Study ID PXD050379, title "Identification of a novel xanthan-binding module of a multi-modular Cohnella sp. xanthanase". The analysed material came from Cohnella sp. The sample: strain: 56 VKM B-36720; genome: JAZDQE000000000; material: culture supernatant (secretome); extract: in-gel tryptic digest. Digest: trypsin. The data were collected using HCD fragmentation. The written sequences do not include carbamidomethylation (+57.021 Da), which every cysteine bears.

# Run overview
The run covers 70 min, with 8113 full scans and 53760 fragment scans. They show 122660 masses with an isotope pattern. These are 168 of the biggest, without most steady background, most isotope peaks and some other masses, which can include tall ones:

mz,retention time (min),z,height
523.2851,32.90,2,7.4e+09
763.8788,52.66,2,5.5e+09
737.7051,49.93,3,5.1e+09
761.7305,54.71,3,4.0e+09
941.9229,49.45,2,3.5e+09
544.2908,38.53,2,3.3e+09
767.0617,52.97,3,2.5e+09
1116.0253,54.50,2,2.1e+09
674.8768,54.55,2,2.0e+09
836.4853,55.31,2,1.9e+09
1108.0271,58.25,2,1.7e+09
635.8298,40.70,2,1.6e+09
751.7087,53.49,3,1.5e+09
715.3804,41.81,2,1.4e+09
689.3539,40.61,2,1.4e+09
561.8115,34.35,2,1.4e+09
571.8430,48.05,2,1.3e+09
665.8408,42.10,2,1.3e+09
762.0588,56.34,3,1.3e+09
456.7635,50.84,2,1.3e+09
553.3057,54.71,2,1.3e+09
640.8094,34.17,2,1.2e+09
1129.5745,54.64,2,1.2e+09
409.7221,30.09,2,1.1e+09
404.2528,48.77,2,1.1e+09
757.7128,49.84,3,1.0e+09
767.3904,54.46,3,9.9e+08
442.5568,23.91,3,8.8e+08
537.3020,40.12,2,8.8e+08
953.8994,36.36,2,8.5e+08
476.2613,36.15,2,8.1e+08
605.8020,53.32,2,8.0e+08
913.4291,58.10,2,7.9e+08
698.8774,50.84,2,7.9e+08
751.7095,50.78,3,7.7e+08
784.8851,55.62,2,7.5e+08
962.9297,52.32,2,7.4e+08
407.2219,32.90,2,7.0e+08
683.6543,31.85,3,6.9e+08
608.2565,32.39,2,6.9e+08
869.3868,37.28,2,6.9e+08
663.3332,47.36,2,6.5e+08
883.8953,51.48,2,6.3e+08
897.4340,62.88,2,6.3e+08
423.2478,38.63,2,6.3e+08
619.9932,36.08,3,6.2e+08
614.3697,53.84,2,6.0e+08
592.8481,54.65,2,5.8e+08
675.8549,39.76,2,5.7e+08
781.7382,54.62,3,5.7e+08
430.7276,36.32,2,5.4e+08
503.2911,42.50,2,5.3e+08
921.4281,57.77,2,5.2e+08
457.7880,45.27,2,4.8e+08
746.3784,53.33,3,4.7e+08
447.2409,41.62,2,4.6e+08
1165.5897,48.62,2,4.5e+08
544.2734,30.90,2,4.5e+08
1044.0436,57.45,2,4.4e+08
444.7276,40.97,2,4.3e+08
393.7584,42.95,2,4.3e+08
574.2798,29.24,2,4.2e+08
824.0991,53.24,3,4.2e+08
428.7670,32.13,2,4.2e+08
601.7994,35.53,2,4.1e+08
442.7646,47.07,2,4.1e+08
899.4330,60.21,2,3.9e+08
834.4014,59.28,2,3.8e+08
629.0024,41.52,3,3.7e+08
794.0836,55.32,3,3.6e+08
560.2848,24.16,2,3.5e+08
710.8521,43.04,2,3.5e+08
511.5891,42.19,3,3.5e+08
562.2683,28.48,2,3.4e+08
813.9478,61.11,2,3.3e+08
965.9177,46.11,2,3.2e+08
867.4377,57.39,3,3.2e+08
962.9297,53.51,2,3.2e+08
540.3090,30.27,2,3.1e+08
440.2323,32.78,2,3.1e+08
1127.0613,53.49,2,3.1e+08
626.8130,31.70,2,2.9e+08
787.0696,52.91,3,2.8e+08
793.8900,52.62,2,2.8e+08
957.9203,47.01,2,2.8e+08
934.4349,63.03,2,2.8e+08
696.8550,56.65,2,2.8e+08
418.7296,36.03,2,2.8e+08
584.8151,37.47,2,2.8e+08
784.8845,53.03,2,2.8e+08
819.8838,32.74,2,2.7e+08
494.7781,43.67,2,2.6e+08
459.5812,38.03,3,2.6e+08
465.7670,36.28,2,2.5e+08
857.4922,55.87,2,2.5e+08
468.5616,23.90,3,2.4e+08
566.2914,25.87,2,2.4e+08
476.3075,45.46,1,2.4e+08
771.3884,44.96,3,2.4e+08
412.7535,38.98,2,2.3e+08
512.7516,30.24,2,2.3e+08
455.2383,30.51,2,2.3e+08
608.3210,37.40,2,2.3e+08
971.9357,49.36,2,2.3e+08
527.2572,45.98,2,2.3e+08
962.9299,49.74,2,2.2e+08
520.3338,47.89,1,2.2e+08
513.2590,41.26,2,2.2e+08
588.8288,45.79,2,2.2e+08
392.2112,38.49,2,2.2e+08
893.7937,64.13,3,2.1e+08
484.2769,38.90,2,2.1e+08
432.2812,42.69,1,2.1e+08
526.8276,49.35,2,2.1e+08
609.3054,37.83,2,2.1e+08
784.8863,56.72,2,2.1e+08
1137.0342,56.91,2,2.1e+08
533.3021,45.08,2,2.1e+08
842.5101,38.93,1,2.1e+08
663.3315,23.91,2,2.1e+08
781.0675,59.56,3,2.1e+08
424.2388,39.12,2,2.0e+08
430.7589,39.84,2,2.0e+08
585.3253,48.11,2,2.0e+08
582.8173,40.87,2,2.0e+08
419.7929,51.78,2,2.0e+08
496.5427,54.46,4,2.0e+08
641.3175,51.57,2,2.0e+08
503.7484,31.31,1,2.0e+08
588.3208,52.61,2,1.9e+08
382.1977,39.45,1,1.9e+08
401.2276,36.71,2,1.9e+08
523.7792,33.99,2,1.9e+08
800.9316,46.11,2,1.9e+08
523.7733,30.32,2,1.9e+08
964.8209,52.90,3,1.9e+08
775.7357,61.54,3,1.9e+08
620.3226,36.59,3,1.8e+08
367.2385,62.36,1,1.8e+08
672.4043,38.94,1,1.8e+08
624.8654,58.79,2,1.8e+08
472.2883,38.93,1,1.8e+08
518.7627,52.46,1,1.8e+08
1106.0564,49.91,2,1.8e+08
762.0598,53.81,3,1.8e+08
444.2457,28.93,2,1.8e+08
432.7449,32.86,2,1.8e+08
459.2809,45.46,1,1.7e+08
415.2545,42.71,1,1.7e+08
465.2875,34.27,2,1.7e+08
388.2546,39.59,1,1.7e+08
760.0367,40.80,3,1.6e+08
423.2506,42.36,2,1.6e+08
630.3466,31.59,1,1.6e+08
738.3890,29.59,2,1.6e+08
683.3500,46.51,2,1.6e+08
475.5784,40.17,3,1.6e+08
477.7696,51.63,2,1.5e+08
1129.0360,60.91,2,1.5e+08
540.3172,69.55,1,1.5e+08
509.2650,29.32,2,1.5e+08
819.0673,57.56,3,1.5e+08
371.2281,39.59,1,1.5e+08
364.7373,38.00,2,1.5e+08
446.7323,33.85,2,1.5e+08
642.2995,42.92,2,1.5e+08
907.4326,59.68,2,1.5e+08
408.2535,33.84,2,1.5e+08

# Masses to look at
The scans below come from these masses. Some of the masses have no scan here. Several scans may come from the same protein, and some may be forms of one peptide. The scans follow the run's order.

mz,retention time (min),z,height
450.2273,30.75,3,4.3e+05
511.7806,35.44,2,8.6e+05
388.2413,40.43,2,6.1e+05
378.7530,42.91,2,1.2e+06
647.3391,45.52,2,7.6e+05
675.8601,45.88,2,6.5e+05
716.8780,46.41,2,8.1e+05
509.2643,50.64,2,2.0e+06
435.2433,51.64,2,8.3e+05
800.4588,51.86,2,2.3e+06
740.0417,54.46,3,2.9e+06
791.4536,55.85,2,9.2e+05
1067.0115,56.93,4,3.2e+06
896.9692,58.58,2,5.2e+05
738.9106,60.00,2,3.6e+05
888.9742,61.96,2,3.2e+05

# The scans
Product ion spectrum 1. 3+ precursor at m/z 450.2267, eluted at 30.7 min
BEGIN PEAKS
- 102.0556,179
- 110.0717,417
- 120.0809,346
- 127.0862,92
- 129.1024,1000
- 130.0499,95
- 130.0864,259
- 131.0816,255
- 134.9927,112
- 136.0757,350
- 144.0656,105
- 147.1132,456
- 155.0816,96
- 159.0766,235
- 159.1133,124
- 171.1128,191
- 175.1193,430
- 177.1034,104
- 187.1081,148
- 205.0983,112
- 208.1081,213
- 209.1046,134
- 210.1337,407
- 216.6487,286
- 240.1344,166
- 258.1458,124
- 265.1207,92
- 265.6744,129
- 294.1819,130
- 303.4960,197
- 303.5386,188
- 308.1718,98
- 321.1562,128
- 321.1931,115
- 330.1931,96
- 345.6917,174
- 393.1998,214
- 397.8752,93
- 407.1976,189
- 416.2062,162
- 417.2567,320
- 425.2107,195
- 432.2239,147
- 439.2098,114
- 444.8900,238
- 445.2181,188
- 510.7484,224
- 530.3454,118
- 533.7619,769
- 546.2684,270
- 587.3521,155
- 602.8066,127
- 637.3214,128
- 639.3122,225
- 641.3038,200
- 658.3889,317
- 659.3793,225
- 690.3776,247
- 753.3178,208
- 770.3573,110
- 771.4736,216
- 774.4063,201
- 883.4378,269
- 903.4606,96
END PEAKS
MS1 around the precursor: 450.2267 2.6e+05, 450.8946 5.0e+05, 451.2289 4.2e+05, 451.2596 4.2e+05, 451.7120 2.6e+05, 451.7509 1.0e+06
Likeliest peptide: ASVAHLEPHMEK [0.99]
Annotated peaks: 102.0556 (immonium E); 110.0717 (immonium H); 129.1024 (y1-H2O); 130.0864 (y1-NH3); 131.0816 (a2); 147.1132 (y1); 159.0766 (b2); 240.1344 (b3-H2O); 258.1458 (b3); 308.1718 (int(VAH)); 321.1562 (y5++); 407.1976 (y3); 510.7484 (y8++); 546.2684 (y9++); 639.3122 (y11++); 641.3038 (y5); 753.3178 (y6-NH3); 770.3573 (y6); 883.4378 (y7)

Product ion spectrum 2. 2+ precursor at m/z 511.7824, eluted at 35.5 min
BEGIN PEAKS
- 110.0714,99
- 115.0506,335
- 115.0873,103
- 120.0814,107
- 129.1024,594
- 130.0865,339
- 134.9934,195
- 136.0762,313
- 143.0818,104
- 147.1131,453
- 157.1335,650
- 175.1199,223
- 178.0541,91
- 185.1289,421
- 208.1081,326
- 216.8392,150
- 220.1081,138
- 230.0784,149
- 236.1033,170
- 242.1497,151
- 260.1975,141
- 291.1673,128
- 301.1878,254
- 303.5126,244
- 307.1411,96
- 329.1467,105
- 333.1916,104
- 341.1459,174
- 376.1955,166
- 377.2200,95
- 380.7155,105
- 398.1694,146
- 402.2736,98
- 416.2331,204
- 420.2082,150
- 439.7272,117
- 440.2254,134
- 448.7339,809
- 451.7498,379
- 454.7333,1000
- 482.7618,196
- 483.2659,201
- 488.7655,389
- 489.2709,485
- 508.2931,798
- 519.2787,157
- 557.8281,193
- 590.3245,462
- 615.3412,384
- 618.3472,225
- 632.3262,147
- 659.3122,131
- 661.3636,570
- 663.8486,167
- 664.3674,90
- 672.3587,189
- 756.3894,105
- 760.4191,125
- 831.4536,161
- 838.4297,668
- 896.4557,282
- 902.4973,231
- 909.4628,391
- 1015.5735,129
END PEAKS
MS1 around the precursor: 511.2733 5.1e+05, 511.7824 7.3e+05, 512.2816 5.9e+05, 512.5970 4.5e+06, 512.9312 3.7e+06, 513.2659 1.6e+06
Likeliest peptide: LAGYVVEGSK [0.99]
Annotated peaks: 129.1024 (y1-H2O); 130.0865 (y1-NH3); 136.0762 (immonium Y); 147.1131 (y1); 157.1335 (a2); 185.1289 (b2); 242.1497 (b3); 291.1673 (y3); 420.2082 (y4); 519.2787 (y5); 618.3472 (y6); 838.4297 (y8); 909.4628 (y9)

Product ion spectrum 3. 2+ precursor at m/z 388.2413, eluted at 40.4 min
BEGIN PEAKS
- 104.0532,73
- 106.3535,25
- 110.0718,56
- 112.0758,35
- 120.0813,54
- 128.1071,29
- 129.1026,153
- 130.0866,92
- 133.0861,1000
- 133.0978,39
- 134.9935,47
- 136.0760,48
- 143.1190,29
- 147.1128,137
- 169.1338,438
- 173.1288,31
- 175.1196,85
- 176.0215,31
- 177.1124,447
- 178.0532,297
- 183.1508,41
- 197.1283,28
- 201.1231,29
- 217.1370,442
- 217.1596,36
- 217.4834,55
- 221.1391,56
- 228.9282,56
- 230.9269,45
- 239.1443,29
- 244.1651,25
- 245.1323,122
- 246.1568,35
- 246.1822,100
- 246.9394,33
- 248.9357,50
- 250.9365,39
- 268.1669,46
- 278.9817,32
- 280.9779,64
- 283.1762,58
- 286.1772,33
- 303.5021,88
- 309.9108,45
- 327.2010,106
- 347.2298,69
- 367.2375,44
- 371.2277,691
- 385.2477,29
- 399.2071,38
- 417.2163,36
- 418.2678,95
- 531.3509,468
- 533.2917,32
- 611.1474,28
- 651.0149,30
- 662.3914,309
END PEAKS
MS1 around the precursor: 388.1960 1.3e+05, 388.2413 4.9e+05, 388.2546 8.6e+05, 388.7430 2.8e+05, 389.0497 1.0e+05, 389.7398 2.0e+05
Likeliest peptide: IMLATVK [0.99]
Annotated peaks: 104.0532 (immonium M); 129.1026 (y1-H2O); 130.0866 (y1-NH3); 147.1128 (y1); 201.1231 (y4-NH3++); 217.1370 (a2); 245.1323 (b2); 246.1822 (y2); 268.1669 (int(LAT-H2O)); 286.1772 (int(LAT)); 347.2298 (y3); 385.2477 (int(LATV)); 417.2163 (int(MLAT)); 418.2678 (y4); 531.3509 (y5); 662.3914 (y6)

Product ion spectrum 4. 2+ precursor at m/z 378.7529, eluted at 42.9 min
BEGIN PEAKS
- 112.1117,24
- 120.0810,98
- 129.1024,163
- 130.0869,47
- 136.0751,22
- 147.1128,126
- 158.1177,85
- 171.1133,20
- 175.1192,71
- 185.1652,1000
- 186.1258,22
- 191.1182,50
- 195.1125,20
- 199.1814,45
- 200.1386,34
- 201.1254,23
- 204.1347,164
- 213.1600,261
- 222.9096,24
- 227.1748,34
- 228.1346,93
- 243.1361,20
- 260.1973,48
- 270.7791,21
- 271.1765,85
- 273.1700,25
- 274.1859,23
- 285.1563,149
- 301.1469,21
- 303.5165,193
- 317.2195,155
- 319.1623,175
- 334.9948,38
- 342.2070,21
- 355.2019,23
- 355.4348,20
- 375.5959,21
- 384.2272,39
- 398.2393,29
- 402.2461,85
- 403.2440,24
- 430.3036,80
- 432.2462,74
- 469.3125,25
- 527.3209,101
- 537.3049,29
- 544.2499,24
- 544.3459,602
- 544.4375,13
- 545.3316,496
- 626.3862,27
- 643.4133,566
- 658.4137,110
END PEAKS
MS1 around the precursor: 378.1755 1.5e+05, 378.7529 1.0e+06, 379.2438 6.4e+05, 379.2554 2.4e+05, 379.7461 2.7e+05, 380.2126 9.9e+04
Likeliest peptide: IVNLGIK [0.98]
Annotated peaks: 129.1024 (y1-H2O); 130.0869 (y1-NH3); 147.1128 (y1); 171.1133 (int(LG)); 185.1652 (a2); 200.1386 (int(NL-CO)); 213.1600 (b2); 228.1346 (int(NL)); 260.1973 (y2); 285.1563 (int(NLG)); 317.2195 (y3); 384.2272 (int(VNLG)); 398.2393 (int(NLGI)); 430.3036 (y4); 527.3209 (y5-NH3); 544.3459 (y5); 626.3862 (y6-NH3); 643.4133 (y6)

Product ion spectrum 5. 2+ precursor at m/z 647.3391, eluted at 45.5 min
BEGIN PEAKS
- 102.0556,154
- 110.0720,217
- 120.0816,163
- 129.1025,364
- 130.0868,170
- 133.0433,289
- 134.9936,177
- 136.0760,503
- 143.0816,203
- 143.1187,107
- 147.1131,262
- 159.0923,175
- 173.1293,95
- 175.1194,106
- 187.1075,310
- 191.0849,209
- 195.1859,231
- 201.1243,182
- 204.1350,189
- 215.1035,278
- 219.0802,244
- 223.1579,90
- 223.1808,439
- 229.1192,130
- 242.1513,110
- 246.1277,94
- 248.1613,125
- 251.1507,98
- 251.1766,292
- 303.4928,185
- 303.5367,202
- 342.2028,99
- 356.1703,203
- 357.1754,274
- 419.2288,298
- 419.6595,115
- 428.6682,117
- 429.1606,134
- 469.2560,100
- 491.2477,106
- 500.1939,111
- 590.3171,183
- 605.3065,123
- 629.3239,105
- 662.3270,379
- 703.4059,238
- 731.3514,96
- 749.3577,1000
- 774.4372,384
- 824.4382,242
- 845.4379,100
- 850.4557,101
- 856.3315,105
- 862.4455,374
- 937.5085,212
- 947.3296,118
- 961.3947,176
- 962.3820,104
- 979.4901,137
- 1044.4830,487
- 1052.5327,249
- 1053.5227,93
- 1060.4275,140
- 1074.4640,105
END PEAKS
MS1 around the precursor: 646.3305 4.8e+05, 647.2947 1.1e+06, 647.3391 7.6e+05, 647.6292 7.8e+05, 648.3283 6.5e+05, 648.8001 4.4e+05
Likeliest peptide: AGLDYAIVNTEK [0.98]
Annotated peaks: 102.0556 (immonium E); 129.1025 (y1-H2O); 130.0868 (y1-NH3); 136.0760 (immonium Y); 147.1131 (y1); 242.1513 (b3); 357.1754 (b4); 469.2560 (y8++); 491.2477 (y4); 590.3171 (y5); 703.4059 (y6); 774.4372 (y7); 937.5085 (y8); 1052.5327 (y9)

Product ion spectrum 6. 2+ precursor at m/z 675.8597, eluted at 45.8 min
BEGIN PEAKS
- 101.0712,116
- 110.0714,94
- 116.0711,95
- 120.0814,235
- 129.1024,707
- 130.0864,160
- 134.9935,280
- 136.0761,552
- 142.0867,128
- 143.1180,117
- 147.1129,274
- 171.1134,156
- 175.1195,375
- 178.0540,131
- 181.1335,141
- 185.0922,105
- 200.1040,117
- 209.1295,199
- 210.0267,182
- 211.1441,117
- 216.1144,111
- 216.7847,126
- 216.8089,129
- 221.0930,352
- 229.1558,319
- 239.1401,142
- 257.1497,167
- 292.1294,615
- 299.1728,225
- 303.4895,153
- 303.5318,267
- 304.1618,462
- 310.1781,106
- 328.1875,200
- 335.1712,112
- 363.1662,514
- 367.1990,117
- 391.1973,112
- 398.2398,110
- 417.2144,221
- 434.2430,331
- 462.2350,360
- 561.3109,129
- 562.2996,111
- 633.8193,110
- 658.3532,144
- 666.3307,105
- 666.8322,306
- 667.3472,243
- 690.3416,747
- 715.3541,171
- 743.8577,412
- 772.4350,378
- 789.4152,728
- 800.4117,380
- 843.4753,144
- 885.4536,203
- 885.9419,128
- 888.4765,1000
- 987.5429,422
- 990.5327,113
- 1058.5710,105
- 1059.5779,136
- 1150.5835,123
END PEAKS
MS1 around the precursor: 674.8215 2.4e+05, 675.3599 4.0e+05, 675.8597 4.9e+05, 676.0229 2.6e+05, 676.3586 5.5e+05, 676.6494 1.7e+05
Likeliest peptide: YGAAVVVGTIDER isolated at M+1 [0.99]
Annotated peaks: 136.0761 (immonium Y); 143.1180 (int(AV-CO)); 171.1134 (int(AV)); 175.1195 (y1); 200.1040 (int(GAA)); 221.0930 (b2); 292.1294 (b3); 299.1728 (int(GAAV)); 304.1618 (y2); 335.1712 (a4); 363.1662 (b4); 434.2430 (a5); 462.2350 (b5); 561.3109 (b6); 666.8322 (precursor-NH3++); 690.3416 (y6); 789.4152 (y7); 888.4765 (y8); 987.5429 (y9); 1058.5710 (y10); 1059.5779 (y10 M+1)

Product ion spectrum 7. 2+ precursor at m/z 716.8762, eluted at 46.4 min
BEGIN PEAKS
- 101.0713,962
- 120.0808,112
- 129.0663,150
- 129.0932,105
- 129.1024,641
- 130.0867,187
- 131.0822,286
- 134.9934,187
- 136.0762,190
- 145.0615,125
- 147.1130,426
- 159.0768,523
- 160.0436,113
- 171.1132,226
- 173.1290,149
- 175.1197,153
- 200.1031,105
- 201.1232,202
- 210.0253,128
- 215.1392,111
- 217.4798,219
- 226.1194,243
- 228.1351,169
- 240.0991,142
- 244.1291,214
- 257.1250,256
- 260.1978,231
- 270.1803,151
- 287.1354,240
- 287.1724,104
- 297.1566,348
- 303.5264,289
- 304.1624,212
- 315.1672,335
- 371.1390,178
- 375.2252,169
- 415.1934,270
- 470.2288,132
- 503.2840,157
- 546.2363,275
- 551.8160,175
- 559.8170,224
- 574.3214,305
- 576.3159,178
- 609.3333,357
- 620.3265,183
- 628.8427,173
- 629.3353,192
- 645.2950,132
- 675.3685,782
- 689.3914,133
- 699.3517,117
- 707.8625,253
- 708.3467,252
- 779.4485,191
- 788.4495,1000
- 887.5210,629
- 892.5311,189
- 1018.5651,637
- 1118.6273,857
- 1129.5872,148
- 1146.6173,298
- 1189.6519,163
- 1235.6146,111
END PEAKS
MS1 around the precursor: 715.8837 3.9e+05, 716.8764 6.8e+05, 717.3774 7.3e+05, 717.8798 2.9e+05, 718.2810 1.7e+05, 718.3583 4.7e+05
Likeliest peptide: SAQQMVLTAQDLK [0.99]
Annotated peaks: 101.0713 (immonium Q); 129.1024 (y1-H2O); 130.0867 (y1-NH3); 131.0822 (a2); 147.1130 (y1); 159.0768 (b2); 200.1031 (int(AQ)); 215.1392 (int(LT)); 257.1250 (int(QQ)); 260.1978 (y2); 287.1354 (b3); 375.2252 (y3); 415.1934 (b4); 503.2840 (y4); 546.2363 (b5); 574.3214 (y5); 628.8427 (y11-H2O++); 629.3353 (y11-NH3++); 675.3685 (y6); 788.4495 (y7); 887.5210 (y8); 1018.5651 (y9); 1129.5872 (y10-NH3); 1146.6173 (y10)
Another precursor seems to contribute: DKAPEIGLATVYR (2+, m/z 716.90): 175.1197 (y1); 244.1291 (b2); 315.1672 (b3); 609.3333 (y5); 892.5311 (y8); 1118.6273 (y10); 1189.6519 (y11)

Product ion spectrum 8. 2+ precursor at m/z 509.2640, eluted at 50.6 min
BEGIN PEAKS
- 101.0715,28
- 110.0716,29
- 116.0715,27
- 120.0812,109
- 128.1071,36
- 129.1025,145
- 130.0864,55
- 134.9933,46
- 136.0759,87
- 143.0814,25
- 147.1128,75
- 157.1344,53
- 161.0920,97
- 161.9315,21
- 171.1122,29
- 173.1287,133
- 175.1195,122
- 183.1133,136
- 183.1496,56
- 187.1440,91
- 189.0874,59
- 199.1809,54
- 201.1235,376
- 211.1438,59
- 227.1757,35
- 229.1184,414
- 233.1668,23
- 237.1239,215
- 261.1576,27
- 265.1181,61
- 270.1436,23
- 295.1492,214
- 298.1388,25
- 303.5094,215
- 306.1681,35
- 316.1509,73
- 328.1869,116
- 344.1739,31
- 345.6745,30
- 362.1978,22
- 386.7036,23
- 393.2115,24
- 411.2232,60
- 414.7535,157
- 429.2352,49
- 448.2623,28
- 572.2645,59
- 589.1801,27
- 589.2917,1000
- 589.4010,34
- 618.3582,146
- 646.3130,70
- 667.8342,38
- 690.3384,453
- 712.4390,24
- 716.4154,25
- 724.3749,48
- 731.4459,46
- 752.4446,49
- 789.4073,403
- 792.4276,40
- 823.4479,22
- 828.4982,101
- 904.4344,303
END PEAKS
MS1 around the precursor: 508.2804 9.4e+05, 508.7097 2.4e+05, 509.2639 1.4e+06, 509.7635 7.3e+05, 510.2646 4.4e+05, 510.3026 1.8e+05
Likeliest peptide: LDVTPMWR [0.99]
Annotated peaks: 175.1195 (y1); 201.1235 (a2); 229.1184 (b2); 295.1492 (y4++); 298.1388 (int(DVT-H2O)); 316.1509 (int(DVT)); 328.1869 (b3); 344.1739 (y2-NH3); 345.6745 (y5++); 411.2232 (b4-H2O); 429.2352 (b4); 572.2645 (y4-NH3); 589.2917 (y4); 690.3384 (y5); 789.4073 (y6); 904.4344 (y7)

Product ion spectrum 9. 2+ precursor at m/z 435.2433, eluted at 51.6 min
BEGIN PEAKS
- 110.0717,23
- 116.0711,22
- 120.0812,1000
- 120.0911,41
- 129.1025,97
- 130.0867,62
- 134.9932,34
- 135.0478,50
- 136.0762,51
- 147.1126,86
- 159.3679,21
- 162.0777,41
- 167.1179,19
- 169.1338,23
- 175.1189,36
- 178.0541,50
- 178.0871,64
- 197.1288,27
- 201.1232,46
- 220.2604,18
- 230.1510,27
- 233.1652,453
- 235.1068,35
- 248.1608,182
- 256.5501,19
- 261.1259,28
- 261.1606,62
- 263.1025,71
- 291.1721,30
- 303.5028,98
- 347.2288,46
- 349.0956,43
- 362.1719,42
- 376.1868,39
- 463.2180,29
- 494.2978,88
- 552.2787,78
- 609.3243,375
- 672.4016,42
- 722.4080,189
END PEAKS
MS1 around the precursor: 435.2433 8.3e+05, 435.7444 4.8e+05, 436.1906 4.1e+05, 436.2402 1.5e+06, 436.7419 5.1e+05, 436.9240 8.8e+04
Likeliest peptide: FLDFVTK [0.99]
Annotated peaks: 120.0812 (immonium F); 129.1025 (y1-H2O); 130.0867 (y1-NH3); 147.1126 (y1); 201.1232 (int(VT)); 230.1510 (y2-H2O); 233.1652 (a2); 235.1068 (int(DF-CO)); 248.1608 (y2); 261.1606 (b2); 263.1025 (int(DF)); 347.2288 (y3); 362.1719 (int(DFV)); 376.1868 (b3); 463.2180 (int(DFVT)); 494.2978 (y4); 609.3243 (y5); 722.4080 (y6)

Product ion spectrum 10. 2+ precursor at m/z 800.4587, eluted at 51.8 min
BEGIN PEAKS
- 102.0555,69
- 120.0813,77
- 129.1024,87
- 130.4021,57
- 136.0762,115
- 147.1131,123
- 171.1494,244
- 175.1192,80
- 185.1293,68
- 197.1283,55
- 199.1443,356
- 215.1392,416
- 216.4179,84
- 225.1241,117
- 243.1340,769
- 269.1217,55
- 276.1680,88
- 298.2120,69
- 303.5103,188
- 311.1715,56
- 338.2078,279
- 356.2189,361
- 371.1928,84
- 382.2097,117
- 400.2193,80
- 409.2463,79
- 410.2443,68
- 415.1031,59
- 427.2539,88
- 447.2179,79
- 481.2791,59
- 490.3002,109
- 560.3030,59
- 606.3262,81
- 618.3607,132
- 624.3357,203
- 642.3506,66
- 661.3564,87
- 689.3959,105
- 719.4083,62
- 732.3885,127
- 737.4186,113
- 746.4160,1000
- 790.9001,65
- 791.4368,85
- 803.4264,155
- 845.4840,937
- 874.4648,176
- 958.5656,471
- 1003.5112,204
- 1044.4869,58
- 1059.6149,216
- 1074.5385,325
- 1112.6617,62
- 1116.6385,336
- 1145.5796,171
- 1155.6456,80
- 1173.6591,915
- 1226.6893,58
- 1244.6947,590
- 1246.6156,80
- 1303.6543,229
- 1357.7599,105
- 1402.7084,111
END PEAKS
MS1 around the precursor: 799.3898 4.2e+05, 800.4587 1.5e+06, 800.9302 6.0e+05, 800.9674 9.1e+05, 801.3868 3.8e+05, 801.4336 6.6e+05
Likeliest peptide: ELLAGGTIVGAQTLTR [0.99]
Annotated peaks: 102.0555 (a1); 175.1192 (y1); 185.1293 (int(LA)); 215.1392 (a2); 225.1241 (b2-H2O); 243.1340 (b2); 276.1680 (y2); 298.2120 (int(LLA)); 338.2078 (b3-H2O); 356.2189 (b3); 409.2463 (b4-H2O); 427.2539 (b4); 490.3002 (y4); 618.3607 (y5); 624.3357 (b7-H2O); 642.3506 (b7); 689.3959 (y6); 737.4186 (b8-H2O); 746.4160 (y7); 845.4840 (y8); 958.5656 (y9); 1059.6149 (y10); 1116.6385 (y11); 1155.6456 (y12-H2O); 1173.6591 (y12); 1226.6893 (y13-H2O); 1244.6947 (y13)

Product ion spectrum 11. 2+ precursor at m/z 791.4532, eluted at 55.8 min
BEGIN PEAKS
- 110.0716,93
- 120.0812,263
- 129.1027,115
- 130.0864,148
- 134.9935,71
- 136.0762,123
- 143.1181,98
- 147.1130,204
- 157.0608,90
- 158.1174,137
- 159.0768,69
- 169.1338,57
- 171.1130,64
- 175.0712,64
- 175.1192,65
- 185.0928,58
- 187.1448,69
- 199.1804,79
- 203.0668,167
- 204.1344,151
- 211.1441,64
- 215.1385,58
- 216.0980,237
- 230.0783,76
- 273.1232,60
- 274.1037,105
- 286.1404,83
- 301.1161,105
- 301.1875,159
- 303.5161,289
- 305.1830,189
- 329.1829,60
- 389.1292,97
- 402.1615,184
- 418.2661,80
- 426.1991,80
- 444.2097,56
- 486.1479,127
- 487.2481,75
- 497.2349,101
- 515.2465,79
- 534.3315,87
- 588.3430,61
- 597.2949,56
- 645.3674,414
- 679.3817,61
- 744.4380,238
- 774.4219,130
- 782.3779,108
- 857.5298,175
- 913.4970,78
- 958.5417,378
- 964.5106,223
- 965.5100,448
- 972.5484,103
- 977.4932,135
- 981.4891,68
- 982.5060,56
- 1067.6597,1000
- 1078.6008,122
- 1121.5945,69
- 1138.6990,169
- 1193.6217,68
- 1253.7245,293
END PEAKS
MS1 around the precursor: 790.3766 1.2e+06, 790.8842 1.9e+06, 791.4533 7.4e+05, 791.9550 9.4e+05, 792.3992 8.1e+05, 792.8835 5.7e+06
Likeliest peptide: SAGIDAPILVGGAALTR [0.99]
Annotated peaks: 159.0768 (b2); 175.1192 (y1); 216.0980 (b3); 286.1404 (int(GID)); 301.1875 (a4); 329.1829 (b4); 426.1991 (b5-H2O); 444.2097 (b5); 497.2349 (b6-H2O); 515.2465 (b6); 534.3315 (y11++); 588.3430 (y6); 645.3674 (y7); 744.4380 (y8); 857.5298 (y9); 1067.6597 (y11); 1138.6990 (y12); 1253.7245 (y13)

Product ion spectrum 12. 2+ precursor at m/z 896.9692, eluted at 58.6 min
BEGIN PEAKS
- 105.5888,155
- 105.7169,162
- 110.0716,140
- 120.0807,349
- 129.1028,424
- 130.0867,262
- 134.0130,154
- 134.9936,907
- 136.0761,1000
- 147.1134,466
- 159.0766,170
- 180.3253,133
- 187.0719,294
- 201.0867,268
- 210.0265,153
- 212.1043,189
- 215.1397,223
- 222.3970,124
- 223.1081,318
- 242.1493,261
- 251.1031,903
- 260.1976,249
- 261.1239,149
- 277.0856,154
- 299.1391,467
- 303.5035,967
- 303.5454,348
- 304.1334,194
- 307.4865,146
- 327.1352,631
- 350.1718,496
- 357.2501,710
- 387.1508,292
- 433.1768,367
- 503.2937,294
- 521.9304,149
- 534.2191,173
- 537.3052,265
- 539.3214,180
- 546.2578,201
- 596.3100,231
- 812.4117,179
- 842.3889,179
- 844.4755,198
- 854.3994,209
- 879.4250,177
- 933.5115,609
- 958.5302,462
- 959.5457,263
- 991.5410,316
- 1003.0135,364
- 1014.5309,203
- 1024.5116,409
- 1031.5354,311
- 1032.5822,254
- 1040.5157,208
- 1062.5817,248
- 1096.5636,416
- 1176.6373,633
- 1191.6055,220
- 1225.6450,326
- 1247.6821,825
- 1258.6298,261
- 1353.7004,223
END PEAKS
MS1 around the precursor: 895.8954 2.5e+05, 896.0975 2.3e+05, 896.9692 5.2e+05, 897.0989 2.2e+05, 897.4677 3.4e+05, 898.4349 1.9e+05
Likeliest peptide: VGM(ox)EIAGSVPWIGGYIK [0.99]
Annotated peaks: 129.1028 (a2); 130.0867 (y1-NH3); 136.0761 (immonium Y); 147.1134 (y1); 242.1493 (int(IAG)); 260.1976 (y2); 304.1334 (b3); 433.1768 (b4); 537.3052 (y5); 546.2578 (b5); 1032.5822 (y9); 1176.6373 (y11); 1247.6821 (y12)

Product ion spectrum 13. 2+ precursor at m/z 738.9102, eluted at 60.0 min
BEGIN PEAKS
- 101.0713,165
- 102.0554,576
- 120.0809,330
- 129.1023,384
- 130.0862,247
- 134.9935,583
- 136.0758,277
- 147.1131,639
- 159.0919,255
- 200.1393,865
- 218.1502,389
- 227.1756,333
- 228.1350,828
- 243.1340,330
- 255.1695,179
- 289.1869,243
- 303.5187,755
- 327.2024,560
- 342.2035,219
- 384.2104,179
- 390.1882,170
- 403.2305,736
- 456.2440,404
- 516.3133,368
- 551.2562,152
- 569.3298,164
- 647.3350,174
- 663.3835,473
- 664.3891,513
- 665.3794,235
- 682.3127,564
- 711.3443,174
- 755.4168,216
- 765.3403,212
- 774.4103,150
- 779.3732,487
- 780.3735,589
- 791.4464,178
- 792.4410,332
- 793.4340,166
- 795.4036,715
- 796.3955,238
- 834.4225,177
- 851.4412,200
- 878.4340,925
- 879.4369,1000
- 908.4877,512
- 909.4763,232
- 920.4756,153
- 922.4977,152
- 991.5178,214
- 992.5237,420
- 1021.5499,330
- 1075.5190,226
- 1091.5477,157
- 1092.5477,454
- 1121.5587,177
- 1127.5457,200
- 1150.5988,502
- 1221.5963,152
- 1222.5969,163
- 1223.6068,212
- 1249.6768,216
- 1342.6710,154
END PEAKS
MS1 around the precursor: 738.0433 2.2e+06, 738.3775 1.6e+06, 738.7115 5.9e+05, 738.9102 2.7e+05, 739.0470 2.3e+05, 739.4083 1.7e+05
Likeliest peptide: NLVEIILSNNGYK [0.99]
Annotated peaks: 102.0554 (immonium E); 129.1023 (y1-H2O); 130.0862 (y1-NH3); 136.0758 (immonium Y); 147.1131 (y1); 200.1393 (a2); 228.1350 (b2); 327.2024 (b3); 342.2035 (int(LVE)); 456.2440 (b4); 569.3298 (b5); 665.3794 (b6-NH3); 682.3127 (y6); 795.4036 (y7); 908.4877 (y8); 1021.5499 (y9); 1150.5988 (y10); 1249.6768 (y11)
Another precursor seems to contribute: LGEHNIDVLEGNEQFINAAK (3+, m/z 737.71): 218.1502 (y2); 289.1869 (y3); 403.2305 (y4); 516.3133 (y5); 551.2562 (b5); 663.3835 (y6); 878.4340 (b8); 991.5178 (b9); 1091.5477 (y10)

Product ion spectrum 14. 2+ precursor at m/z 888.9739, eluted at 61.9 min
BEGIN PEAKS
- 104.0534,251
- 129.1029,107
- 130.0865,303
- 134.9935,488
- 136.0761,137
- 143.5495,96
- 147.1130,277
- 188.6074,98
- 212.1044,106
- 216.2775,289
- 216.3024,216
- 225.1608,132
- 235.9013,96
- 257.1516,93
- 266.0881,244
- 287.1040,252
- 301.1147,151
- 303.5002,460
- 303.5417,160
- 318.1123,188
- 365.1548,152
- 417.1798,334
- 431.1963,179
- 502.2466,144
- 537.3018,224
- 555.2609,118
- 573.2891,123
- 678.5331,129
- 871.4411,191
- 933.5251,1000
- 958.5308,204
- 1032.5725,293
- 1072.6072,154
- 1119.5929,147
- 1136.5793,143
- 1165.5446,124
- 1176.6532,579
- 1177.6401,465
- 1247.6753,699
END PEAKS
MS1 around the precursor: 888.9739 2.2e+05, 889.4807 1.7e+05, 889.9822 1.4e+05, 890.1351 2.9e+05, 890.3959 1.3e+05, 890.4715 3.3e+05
Against scan 12, the neutral mass is about 15.99 Da lighter. Recurring here: that scan's y1, y5, y9, y11 and y12. Shifted by that mass: scan 12's b4 to 417.1798.
Likeliest peptide: VGMEIAGSVPWIGGYIK [0.90]
Annotated peaks: 104.0534 (immonium M); 129.1029 (a2); 130.0865 (y1-NH3); 136.0761 (immonium Y); 147.1130 (y1); 318.1123 (int(GME)); 417.1798 (b4); 431.1963 (int(GMEI)); 537.3018 (y5); 933.5251 (y8); 1032.5725 (y9); 1176.6532 (y11); 1247.6753 (y12)

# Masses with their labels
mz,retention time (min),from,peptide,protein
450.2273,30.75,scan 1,ASVAHLEPHMEK,metH
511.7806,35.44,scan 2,LAGYVVEGSK,metH
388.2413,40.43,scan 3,IMLATVK,metH
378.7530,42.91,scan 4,IVNLGIK,metH
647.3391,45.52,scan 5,AGLDYAIVNTEK,metH
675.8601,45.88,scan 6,YGAAVVVGTIDER isolated at M+1,metH
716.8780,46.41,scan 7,SAQQMVLTAQDLK,metH
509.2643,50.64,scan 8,LDVTPMWR,Cytochrome b6 (A0ABT6TG17)
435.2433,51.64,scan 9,FLDFVTK,metH
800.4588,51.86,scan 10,ELLAGGTIVGAQTLTR,Cytochrome b6 (A0ABT6TG17)
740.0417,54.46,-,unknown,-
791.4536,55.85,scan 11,SAGIDAPILVGGAALTR,metH
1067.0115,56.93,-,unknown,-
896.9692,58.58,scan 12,VGM(ox)EIAGSVPWIGGYIK,Cytochrome b6 (A0ABT6TG17)
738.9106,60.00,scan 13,NLVEIILSNNGYK,metH
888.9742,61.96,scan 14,VGMEIAGSVPWIGGYIK,Cytochrome b6 (A0ABT6TG17)

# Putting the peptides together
- Scans 1, 2, 3, 4, 5, 6, 7, 9, 11 and 13: 10 peptides of Methionine synthase (metH, A0ABT6TFV4, Cohnella hashimotonis). These scans cover residues 399-405, 456-468, 568-579, 633-642, 696-707, 716-722, 731-750 and 777-806 of its 1149 residues.
- Scans 8, 10, 12 and 14: 3 peptides of Cytochrome b6 (KB449_11085, A0ABT6TG17, Cohnella hashimotonis). These scans cover residues 13-20 and 158-190 of its 223 residues.